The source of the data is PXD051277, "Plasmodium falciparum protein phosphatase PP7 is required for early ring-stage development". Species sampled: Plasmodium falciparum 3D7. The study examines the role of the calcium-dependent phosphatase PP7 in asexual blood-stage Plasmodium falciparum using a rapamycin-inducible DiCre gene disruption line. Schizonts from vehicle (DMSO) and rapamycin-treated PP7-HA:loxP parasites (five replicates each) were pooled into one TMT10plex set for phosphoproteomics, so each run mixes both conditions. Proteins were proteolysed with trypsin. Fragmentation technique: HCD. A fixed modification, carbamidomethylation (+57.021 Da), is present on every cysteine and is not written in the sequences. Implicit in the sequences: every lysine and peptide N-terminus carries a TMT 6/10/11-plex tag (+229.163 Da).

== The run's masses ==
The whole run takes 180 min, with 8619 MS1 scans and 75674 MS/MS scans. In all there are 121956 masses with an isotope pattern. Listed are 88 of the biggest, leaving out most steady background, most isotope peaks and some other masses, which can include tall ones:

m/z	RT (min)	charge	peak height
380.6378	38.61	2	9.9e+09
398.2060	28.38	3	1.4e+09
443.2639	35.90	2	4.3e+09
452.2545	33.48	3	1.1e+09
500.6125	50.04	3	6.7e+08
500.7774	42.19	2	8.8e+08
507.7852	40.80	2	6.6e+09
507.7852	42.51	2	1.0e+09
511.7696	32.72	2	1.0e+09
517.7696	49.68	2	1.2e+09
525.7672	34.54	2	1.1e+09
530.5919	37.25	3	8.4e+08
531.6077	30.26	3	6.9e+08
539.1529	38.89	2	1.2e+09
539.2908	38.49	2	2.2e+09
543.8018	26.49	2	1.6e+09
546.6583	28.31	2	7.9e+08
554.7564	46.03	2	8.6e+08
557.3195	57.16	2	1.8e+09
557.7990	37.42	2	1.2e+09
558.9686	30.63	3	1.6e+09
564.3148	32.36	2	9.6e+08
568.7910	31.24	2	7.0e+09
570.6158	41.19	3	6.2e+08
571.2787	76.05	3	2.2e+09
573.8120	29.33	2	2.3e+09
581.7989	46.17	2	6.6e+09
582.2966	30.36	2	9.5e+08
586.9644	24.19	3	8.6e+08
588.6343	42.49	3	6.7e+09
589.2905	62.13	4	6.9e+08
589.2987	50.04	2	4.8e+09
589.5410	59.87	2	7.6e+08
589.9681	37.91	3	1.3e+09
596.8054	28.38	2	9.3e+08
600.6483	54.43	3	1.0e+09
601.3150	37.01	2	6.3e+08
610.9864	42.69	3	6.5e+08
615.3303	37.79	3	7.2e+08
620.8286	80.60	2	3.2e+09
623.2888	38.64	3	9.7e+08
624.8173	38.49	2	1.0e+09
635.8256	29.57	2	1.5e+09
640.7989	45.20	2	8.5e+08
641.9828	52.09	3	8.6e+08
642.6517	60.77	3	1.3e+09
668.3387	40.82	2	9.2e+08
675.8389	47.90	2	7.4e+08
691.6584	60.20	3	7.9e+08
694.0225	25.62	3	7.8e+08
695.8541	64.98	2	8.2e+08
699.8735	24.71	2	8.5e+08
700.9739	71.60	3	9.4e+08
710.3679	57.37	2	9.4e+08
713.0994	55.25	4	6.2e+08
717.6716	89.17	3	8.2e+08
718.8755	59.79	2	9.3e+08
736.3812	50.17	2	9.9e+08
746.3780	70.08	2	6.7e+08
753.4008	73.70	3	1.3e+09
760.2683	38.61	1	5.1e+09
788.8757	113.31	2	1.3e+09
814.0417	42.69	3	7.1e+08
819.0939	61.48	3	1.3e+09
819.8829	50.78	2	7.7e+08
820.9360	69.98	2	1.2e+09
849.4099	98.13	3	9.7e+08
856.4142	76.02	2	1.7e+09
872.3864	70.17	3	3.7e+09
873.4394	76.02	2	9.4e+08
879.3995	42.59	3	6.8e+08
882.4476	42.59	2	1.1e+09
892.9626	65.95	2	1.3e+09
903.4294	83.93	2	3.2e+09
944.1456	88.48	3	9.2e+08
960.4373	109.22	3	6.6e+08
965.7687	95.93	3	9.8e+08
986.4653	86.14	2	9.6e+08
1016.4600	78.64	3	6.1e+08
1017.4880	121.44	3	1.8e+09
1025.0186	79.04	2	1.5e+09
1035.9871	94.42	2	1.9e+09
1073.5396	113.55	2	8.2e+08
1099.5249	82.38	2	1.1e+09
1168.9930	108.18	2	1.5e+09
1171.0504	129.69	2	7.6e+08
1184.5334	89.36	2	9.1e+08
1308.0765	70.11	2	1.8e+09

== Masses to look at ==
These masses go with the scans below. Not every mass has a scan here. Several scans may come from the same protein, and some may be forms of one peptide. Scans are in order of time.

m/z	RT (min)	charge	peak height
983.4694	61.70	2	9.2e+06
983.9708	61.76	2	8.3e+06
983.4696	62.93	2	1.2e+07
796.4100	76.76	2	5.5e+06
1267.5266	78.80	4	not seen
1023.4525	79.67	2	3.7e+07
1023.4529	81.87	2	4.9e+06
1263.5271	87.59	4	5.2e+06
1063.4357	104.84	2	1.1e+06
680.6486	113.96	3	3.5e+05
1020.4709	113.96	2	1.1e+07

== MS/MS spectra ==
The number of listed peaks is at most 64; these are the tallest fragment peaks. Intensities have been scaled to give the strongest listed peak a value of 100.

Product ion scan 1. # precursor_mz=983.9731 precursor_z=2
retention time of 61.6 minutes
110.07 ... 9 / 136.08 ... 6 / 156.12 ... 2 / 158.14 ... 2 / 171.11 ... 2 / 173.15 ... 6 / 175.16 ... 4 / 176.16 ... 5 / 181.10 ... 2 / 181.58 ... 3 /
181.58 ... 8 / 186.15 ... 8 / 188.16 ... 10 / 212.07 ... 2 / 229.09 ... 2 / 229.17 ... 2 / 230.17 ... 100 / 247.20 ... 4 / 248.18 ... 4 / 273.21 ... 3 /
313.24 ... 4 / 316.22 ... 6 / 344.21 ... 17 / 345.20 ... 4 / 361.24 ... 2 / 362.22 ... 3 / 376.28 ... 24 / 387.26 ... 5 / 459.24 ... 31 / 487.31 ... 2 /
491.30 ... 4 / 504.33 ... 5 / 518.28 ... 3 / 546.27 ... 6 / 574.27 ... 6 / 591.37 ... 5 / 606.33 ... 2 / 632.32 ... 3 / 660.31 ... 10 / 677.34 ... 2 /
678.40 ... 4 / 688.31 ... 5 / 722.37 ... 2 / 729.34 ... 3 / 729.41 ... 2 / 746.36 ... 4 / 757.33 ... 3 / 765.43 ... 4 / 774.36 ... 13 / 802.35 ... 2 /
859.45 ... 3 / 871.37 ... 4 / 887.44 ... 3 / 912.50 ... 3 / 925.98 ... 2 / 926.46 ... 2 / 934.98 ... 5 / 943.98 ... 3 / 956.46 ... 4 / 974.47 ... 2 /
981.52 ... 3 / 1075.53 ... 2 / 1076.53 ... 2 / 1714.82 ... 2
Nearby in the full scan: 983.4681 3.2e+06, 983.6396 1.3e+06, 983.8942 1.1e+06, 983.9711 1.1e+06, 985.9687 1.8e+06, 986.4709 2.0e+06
Match: NDSNNLS[+79.9663]FSSSQK selected as M+1
Est. probability: 98%
Other contenders: none in contention
Assignments:
cleaved tag 230.17
a1 316.22
b1 344.21
y1 376.28
b2 459.24
y2-17 487.31
y2 504.33
a3 518.28
b3 546.27
y3 591.37
a4 632.32
b4 660.31
y4 678.40
a5 746.36
b5-17 757.33
y5 765.43
b5 774.36
a6 859.45
b6 887.44
y6 912.50
b7-98 956.46
prec-18^2 974.47
y7-98 981.52

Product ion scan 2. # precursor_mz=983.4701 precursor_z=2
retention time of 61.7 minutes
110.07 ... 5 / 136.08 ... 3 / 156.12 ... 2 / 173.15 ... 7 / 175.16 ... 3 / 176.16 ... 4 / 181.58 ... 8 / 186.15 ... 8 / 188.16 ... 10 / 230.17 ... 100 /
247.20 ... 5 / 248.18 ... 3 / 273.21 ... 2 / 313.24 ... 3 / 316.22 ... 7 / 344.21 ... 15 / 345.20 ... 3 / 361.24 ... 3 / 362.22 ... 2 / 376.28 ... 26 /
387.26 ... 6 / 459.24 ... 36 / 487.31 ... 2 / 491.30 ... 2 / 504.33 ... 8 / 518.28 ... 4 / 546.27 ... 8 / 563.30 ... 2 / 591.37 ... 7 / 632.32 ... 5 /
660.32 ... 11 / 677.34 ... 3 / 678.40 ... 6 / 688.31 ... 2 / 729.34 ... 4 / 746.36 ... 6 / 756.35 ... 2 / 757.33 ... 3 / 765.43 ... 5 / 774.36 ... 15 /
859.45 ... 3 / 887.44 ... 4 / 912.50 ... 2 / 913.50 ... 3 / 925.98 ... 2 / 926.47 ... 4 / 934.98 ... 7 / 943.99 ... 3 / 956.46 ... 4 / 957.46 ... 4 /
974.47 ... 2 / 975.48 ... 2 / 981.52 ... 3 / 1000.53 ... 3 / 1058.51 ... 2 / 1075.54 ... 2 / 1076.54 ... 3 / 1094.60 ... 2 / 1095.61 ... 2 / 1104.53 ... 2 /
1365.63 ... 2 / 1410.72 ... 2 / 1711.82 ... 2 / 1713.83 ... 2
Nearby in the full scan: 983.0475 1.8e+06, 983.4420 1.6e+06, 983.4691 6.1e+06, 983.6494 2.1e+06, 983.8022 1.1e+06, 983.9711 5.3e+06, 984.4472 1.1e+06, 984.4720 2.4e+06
Match: NDSNNLS[+79.9663]FSSSQK
Est. probability: 98%
Other contenders: none in contention
Assignments:
cleaved tag 230.17
a1 316.22
b1 344.21
y1 376.28
b2 459.24
y2-17 487.31
y2 504.33
a3 518.28
b3 546.27
y3 591.37
a4 632.32
b4 660.32
y4 678.40
a5 746.36
b5-18 756.35
b5-17 757.33
y5 765.43
b5 774.36
a6 859.45
b6 887.44
y6 912.50
b7-98 956.46
b7-98+i 957.46
prec-18^2 974.47
y7-98 981.52
y8-98 1094.60
y8-98+i 1095.61

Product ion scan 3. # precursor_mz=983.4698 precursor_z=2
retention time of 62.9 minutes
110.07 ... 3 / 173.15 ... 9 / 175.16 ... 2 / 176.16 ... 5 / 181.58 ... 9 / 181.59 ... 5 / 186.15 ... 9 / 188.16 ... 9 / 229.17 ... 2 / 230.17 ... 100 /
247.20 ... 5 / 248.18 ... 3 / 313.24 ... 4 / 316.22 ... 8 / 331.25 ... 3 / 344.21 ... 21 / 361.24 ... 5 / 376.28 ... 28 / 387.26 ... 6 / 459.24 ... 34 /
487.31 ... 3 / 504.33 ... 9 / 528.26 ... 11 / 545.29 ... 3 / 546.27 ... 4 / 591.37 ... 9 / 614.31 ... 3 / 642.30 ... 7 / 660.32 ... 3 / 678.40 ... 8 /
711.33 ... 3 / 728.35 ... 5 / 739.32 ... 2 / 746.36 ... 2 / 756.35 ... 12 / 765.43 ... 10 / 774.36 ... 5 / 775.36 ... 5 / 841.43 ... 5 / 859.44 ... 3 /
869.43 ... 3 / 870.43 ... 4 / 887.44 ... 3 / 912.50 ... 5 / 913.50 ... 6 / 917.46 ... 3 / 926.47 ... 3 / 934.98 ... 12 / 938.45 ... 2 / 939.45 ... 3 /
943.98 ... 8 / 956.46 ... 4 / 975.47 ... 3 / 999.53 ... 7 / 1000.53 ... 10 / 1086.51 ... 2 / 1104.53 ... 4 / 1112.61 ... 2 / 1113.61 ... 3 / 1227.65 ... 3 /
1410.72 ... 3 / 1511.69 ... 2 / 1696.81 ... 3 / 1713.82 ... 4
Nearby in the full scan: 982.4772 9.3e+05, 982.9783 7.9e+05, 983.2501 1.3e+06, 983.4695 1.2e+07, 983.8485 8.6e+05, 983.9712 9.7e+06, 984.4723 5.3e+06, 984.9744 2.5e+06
The same precursor as scan 2. A modification may sit on another residue here, which would move the fragments between the two sites. The peaks in common include that scan's b1, b2, y1, y2, y3, y4, y5 and y6.
Match: NDS[+79.9663]NNLSFSSSQK
Est. probability: 50%
Other contenders: NDSNNLS[+79.9663]FSSSQK, probability 50%
Assignments (best match):
cleaved tag 230.17
a1 316.22
b1 344.21
y1 376.28
b2 459.24
y2-17 487.31
y2 504.33
b3-98 528.26
y3 591.37
b4-98 642.30
y4 678.40
b5-98 756.35
y5 765.43
b6-98 869.43
y6 912.50
y6+i 913.50
b7-98 956.46
y7 999.53
y8 1112.61

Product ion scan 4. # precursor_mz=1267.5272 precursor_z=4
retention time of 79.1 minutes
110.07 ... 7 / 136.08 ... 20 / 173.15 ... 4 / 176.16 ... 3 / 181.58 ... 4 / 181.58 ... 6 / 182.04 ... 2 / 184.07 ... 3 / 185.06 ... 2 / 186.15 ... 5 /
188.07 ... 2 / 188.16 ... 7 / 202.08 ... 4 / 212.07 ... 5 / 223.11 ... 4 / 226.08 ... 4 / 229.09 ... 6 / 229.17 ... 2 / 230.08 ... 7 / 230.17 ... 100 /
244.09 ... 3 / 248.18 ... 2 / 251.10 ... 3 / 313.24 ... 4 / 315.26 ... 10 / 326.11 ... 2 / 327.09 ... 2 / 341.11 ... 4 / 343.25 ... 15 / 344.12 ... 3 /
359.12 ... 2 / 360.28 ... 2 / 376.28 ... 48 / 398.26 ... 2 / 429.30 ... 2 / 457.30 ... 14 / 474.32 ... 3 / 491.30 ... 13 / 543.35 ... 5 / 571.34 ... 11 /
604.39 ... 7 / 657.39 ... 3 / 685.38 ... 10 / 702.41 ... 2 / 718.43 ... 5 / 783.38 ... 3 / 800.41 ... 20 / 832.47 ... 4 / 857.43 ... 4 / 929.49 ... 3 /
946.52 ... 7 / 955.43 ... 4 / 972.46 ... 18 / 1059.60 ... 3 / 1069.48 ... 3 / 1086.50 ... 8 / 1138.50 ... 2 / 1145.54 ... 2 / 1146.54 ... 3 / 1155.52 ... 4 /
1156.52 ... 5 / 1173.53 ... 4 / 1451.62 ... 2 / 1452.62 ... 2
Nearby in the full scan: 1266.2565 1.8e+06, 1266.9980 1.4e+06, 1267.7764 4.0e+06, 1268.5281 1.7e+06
Match: LNNNDGDNSYDNENDM[+15.9949]INNDYNERHS[+79.9663]GNNS[+79.9663]YINNNLDK
Est. probability: 30%
Other contenders: LNNNDGDNSYDNENDM[+15.9949]INNDY[+79.9663]NERHS[+79.9663]GNNSYINNNLDK, probability 15%; LNNNDGDNSYDNENDM[+15.9949]INNDY[+79.9663]NERHSGNNS[+79.9663]YINNNLDK, probability 15%; LNNNDGDNSYDNENDM[+15.9949]INNDYNERHS[+79.9663]GNNSY[+79.9663]INNNLDK, probability 10%
Assignments (best match):
imm H 110.07
imm Y 136.08
int. NS-18 184.07
int. NS 202.08
int. SY-28 223.11
int. NE-18 226.08
int. NN 229.09
int. ND 230.08
cleaved tag 230.17
int. NE 244.09
int. SY 251.10
a1 315.26
int. DNE-18 341.11
b1 343.25
int. NND 344.12
int. DNE 359.12
y1 376.28
a2 429.30
b2 457.30
y2 491.30
a3 543.35
b3 571.34
y3 604.39
a4 657.39
b4 685.38
y4 718.43
b5-17 783.38
b5 800.41
y5 832.47
b6 857.43
y6-17 929.49
y6 946.52
b7-17 955.43
b7 972.46
y7 1059.60
b8-17 1069.48
b8 1086.50
a9 1145.54
a9+i 1146.54
b9-18 1155.52
b9-18+i 1156.52
b9 1173.53
b11 1451.62
b11+i 1452.62

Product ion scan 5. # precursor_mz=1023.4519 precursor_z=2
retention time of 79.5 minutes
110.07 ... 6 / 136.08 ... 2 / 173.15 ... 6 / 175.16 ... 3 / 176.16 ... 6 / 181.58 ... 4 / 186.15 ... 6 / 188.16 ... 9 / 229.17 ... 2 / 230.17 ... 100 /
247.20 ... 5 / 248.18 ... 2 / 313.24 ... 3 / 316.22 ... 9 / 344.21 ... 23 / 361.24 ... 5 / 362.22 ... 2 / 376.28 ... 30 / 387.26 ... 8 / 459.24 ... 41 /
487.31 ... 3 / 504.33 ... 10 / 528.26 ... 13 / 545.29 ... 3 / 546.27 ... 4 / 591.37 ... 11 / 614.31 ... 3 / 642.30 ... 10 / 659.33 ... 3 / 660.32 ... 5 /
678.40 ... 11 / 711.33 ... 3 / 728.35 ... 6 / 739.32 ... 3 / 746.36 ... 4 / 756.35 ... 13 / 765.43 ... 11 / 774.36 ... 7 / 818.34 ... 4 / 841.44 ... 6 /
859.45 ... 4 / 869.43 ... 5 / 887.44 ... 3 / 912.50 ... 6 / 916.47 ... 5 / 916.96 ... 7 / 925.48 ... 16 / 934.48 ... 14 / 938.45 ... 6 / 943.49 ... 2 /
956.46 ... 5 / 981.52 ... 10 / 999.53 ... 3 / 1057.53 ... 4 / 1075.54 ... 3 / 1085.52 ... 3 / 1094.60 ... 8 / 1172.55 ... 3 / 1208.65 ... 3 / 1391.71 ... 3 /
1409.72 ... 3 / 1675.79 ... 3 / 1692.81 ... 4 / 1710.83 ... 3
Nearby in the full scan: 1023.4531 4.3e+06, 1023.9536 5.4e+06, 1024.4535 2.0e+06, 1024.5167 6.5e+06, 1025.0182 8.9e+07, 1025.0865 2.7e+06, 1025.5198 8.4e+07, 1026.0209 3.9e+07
Compared with scan 2, the neutral mass is about 79.96 Da heavier. Recurring here: scan 2's b1, b2, y1, y2, y3, y4, y5 and y6.
Match: NDS[+79.9663]NNLS[+79.9663]FSSSQK
Est. probability: 98%
Other contenders: none in contention
Assignments:
cleaved tag 230.17
a1 316.22
b1 344.21
y1 376.28
b2 459.24
y2-17 487.31
y2 504.33
b3-98 528.26
y3 591.37
b4-98 642.30
y4 678.40
b5-98 756.35
y5 765.43
b6-98 869.43
y6 912.50
y7-98 981.52
y8-98 1094.60
y9-98 1208.65

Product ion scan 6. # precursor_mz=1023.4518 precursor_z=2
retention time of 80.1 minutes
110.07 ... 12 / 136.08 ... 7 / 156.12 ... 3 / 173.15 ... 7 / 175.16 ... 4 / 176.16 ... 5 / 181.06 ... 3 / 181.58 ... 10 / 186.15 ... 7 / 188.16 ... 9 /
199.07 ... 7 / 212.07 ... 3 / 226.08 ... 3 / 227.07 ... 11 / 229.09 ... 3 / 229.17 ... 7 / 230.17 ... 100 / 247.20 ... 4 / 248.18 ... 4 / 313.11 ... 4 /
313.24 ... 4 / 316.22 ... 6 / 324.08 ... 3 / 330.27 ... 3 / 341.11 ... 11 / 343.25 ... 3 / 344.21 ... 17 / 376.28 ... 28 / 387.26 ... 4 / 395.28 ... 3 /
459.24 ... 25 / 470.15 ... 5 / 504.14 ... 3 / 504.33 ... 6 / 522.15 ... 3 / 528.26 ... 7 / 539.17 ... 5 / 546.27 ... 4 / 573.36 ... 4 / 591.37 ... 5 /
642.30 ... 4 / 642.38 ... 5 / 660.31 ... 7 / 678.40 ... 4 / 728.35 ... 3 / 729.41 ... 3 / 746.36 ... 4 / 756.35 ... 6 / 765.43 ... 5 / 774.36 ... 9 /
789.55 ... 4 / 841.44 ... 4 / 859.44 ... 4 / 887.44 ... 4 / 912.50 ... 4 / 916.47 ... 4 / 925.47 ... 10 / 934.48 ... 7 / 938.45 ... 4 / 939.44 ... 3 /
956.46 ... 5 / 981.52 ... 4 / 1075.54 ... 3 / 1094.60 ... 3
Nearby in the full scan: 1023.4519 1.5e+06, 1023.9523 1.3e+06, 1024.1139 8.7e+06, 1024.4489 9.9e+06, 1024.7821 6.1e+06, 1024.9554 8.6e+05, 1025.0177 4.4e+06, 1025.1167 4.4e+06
Same precursor as scan 5. The peaks in common include scan 5's b1, b2, y1, y2, y3, y4, y5 and y6.
Match: NDS[+79.9663]NNLS[+79.9663]FSSSQK
Est. probability: 65%
Other contenders: NDSNNLS[+79.9663]FS[+79.9663]SSQK, probability 30%
Assignments (best match):
cleaved tag 230.17
a1 316.22
b1 344.21
y1 376.28
b2 459.24
y2 504.33
b3-98 528.26
y3-18 573.36
y3 591.37
b4-98 642.30
y4 678.40
b5-98 756.35
y5 765.43
y6 912.50
y7-98 981.52
y8-98 1094.60

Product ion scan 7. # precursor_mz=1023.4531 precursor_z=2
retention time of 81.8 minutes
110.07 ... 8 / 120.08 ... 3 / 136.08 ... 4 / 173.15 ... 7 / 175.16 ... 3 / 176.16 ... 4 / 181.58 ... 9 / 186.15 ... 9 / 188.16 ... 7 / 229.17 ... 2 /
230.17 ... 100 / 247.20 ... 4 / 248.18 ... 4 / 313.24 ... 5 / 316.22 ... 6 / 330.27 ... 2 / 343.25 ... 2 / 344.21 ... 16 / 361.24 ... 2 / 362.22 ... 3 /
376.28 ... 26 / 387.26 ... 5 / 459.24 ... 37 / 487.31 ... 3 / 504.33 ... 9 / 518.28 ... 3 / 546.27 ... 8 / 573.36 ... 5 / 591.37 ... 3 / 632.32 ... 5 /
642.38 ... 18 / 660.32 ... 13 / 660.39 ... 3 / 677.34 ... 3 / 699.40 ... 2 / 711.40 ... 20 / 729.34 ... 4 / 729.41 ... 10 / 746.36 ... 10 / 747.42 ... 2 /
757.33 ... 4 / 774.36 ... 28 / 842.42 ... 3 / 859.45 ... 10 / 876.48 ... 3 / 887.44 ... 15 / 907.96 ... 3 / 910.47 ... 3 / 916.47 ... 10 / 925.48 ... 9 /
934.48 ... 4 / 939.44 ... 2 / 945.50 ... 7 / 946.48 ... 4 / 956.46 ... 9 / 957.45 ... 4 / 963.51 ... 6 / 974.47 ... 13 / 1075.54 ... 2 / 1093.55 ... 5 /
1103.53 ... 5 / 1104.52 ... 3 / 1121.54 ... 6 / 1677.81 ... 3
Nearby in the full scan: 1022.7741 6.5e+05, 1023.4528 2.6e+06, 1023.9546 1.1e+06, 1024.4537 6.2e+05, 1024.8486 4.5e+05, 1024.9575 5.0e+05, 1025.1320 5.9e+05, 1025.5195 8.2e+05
Same precursor as scan 5, but 2 min later. A modification may sit on another residue here, which would move the fragments between the two sites. Shared peaks include that scan's b1, b2, y1, y2 and y3.
Match: NDSNNLSFS[+79.9663]S[+79.9663]SQK
Est. probability: 85%
Other contenders: NDSNNLSFS[+79.9663]SS[+79.9663]QK, probability 10%
Assignments (best match):
imm F 120.08
cleaved tag 230.17
a1 316.22
b1 344.21
y1 376.28
b2 459.24
y2-17 487.31
y2 504.33
a3 518.28
b3 546.27
y3-18 573.36
y3 591.37
a4 632.32
b4 660.32
y4-98 660.39
a5 746.36
b5-17 757.33
b5 774.36
a6 859.45
b6 887.44
a7 946.48
b7-18 956.46
b7-17 957.45
b7 974.47
a8 1093.55
b8-18 1103.53
b8-17 1104.52
b8 1121.54

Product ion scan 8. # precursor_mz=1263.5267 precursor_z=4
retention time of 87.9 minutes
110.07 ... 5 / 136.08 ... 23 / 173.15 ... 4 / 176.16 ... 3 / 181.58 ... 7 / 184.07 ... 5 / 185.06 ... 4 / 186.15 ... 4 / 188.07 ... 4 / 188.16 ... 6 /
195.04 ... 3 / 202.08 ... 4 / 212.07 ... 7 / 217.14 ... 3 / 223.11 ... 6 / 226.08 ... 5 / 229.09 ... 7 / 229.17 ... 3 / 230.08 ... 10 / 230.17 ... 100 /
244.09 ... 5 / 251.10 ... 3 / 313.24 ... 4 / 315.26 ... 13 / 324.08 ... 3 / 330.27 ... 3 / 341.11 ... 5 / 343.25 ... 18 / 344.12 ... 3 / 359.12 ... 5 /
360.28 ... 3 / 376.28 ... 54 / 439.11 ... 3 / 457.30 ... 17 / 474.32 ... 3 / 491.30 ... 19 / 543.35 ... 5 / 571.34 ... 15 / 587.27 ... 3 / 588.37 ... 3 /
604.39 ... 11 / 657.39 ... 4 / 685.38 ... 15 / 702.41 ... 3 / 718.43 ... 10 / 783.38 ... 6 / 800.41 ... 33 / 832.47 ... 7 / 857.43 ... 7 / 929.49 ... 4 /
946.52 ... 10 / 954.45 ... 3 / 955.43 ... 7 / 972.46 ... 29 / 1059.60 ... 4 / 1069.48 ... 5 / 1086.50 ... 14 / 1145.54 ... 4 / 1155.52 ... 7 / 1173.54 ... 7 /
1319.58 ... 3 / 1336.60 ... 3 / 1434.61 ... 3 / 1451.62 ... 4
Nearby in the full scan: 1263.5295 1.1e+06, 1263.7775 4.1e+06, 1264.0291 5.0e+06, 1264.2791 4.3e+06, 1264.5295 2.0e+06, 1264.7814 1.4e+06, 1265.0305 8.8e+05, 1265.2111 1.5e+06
Match: LNNNDGDNSYDNENDMINNDYNERHS[+79.9663]GNNS[+79.9663]YINNNLDK
Est. probability: 30%
Other contenders: LNNNDGDNSYDNENDMINNDY[+79.9663]NERHS[+79.9663]GNNSYINNNLDK, probability 15%; LNNNDGDNSYDNENDMINNDY[+79.9663]NERHSGNNS[+79.9663]YINNNLDK, probability 15%; LNNNDGDNSYDNENDMINNDYNERHS[+79.9663]GNNSY[+79.9663]INNNLDK, probability 10%
Assignments (best match):
imm H 110.07
imm Y 136.08
int. NS-18 184.07
int. NS 202.08
int. SY-28 223.11
int. NE-18 226.08
int. NN 229.09
int. ND 230.08
cleaved tag 230.17
int. NE 244.09
int. SY 251.10
a1 315.26
int. DNE-18 341.11
b1 343.25
int. NND 344.12
int. DNE 359.12
y1 376.28
b2 457.30
y2 491.30
a3 543.35
b3 571.34
y3 604.39
a4 657.39
b4 685.38
y4 718.43
b5-17 783.38
b5 800.41
y5 832.47
b6 857.43
y6-17 929.49
y6 946.52
b7-18 954.45
b7-17 955.43
b7 972.46
y7 1059.60
b8-17 1069.48
b8 1086.50
a9 1145.54
b9-18 1155.52
b9 1173.54
b10-17 1319.58
b10 1336.60
b11-17 1434.61
b11 1451.62

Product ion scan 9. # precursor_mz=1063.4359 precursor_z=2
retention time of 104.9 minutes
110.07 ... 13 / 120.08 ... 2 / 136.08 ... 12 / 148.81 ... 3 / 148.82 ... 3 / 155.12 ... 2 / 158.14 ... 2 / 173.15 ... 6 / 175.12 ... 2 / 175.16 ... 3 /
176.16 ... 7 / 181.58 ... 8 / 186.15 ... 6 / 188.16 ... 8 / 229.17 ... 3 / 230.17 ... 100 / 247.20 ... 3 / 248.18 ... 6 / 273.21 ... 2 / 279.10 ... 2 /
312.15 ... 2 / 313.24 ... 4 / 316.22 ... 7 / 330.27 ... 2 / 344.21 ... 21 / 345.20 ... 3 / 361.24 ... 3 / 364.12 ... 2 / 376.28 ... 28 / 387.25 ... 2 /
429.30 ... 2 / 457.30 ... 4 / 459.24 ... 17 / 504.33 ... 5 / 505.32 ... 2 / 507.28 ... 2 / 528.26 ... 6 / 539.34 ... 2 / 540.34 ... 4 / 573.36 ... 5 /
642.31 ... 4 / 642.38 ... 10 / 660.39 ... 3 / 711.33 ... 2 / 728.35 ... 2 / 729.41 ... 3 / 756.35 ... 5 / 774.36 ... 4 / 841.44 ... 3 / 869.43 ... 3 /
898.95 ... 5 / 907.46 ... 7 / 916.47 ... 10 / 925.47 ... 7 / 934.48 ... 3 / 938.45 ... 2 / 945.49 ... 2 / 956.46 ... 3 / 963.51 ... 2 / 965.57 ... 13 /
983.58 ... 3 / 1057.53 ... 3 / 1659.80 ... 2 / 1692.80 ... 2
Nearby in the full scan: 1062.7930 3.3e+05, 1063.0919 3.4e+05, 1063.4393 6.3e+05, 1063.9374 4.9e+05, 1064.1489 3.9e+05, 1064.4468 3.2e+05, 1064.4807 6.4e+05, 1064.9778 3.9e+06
Compared with scan 7, the neutral mass is about 79.97 Da heavier. Shared peaks include scan 7's b1, b2, y1 and y2.
Match: NDS[+79.9663]NNLSFS[+79.9663]SS[+79.9663]QK
Est. probability: 70%
Other contenders: NDS[+79.9663]NNLSFS[+79.9663]S[+79.9663]SQK, probability 10%; NDSNNLS[+79.9663]FS[+79.9663]SS[+79.9663]QK, probability 5%; NDS[+79.9663]NNLS[+79.9663]FSSS[+79.9663]QK, probability 5%
Assignments (best match):
imm F 120.08
cleaved tag 230.17
a1 316.22
b1 344.21
y1 376.28
b2 459.24
y2 504.33
b3-98 528.26
y3-98 573.36
b4-98 642.31
y4-98 660.39
b5-98 756.35
b6-98 869.43
b7-98 956.46

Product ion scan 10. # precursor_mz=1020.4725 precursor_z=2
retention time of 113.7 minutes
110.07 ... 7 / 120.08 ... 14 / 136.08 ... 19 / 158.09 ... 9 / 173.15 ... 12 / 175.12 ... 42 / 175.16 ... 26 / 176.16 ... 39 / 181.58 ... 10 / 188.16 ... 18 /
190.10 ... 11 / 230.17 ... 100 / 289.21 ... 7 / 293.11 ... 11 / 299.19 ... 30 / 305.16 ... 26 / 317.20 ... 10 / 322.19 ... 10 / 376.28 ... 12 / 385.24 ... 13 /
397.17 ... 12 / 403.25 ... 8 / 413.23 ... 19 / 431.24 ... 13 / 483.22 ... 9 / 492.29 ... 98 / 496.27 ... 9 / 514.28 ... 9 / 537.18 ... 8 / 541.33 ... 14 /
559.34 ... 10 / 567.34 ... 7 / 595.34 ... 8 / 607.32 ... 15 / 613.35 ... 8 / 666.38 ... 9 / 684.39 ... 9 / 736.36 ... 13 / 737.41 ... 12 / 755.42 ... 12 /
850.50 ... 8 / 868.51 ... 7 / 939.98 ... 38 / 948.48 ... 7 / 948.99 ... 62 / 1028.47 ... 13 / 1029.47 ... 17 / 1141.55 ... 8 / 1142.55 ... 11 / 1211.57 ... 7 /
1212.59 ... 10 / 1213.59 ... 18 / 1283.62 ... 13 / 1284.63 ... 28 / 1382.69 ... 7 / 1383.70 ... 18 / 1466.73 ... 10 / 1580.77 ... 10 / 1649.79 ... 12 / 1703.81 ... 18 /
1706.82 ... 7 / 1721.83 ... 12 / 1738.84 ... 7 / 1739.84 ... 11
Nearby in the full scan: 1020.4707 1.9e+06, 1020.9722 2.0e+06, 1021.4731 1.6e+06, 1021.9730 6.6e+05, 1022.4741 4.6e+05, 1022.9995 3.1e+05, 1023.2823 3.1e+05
Match: S[+79.9663]NM[+15.9949]VAAIYEEDAVFR
Est. probability: 99%
Other contenders: none in contention
Assignments:
imm F 120.08
imm Y 136.08
y1-17 158.09
y1 175.12
cleaved tag 230.17
y2-17 305.16
y2 322.19
b1 397.17
b2-98 413.23
a2 483.22
y4 492.29
int. YEED 537.18
y5 607.32
y6 736.36
y8 1028.47
y8+i 1029.47
y9 1141.55
y9+i 1142.55
y10 1212.59
y11 1283.62
y12 1382.69

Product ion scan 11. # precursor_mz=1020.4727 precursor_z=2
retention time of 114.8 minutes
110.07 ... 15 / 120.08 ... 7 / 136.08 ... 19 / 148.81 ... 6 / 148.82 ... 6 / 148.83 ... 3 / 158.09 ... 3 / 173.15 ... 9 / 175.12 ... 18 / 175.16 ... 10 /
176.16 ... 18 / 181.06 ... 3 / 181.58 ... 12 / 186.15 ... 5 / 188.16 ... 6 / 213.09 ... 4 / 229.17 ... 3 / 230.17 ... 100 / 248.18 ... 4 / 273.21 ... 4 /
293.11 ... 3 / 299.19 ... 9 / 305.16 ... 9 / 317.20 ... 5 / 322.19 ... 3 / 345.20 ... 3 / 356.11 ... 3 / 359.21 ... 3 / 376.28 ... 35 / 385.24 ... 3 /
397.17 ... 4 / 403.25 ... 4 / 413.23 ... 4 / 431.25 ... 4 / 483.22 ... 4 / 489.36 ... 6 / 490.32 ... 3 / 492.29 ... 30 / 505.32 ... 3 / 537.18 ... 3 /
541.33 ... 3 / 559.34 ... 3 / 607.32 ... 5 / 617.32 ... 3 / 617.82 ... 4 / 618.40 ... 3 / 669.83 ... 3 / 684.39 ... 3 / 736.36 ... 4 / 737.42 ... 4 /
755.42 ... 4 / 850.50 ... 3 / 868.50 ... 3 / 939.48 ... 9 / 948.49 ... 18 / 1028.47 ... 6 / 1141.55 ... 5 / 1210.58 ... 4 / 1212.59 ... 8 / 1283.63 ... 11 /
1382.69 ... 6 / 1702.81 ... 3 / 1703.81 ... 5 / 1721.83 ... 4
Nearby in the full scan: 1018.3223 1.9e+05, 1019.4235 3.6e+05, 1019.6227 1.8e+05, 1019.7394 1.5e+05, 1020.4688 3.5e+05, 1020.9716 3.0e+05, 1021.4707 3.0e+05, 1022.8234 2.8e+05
Same precursor as scan 10. Recurring here: that scan's y4, y5, y6, y8, y9, y10, y11 and y12.
Match: S[+79.9663]NM[+15.9949]VAAIYEEDAVFR
Est. probability: 99%
Other contenders: none in contention
Assignments:
imm F 120.08
imm Y 136.08
y1-17 158.09
y1 175.12
cleaved tag 230.17
y2-17 305.16
y2 322.19
b1 397.17
b2-98 413.23
a2 483.22
y4 492.29
int. YEED 537.18
y5 607.32
y6 736.36
y8 1028.47
y9 1141.55
y10 1212.59
y11 1283.63
y12 1382.69

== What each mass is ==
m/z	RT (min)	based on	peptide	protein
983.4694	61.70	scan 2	NDSNNLS[+79.9663]FSSSQK	Major facilitator superfamily-related transporter, putative (C6KSY4)
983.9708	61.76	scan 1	NDSNNLS[+79.9663]FSSSQK selected as M+1	Major facilitator superfamily-related transporter, putative (C6KSY4)
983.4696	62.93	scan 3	NDS[+79.9663]NNLSFSSSQK (site uncertain)	Major facilitator superfamily-related transporter, putative (C6KSY4)
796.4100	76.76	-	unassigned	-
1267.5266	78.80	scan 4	LNNNDGDNSYDNENDM[+15.9949]INNDYNERHS[+79.9663]GNNS[+79.9663]YINNNLDK (only a guess)	Major facilitator superfamily-related transporter, putative (C6KSY4), if the peptide is right
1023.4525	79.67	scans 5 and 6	NDS[+79.9663]NNLS[+79.9663]FSSSQK	Major facilitator superfamily-related transporter, putative (C6KSY4)
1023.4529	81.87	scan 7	NDSNNLSFS[+79.9663]S[+79.9663]SQK (site uncertain)	Major facilitator superfamily-related transporter, putative (C6KSY4)
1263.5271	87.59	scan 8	LNNNDGDNSYDNENDMINNDYNERHS[+79.9663]GNNS[+79.9663]YINNNLDK (only a guess)	Major facilitator superfamily-related transporter, putative (C6KSY4), if the peptide is right
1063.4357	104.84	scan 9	NDS[+79.9663]NNLSFS[+79.9663]SS[+79.9663]QK (site uncertain)	Major facilitator superfamily-related transporter, putative (C6KSY4)
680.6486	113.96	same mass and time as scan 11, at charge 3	S[+79.9663]NM[+15.9949]VAAIYEEDAVFR	Major facilitator superfamily-related transporter, putative (C6KSY4)
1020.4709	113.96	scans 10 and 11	S[+79.9663]NM[+15.9949]VAAIYEEDAVFR	Major facilitator superfamily-related transporter, putative (C6KSY4)

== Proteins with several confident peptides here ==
- Scans 1, 2, 3, 5, 6, 7, 9, 10 and 11: 2 peptides of Major facilitator superfamily-related transporter, putative (PF3D7_0614300, C6KSY4). These scans cover residues 467-481 and 488-500 of its 853 residues. Scans 4 and 8 may belong here too.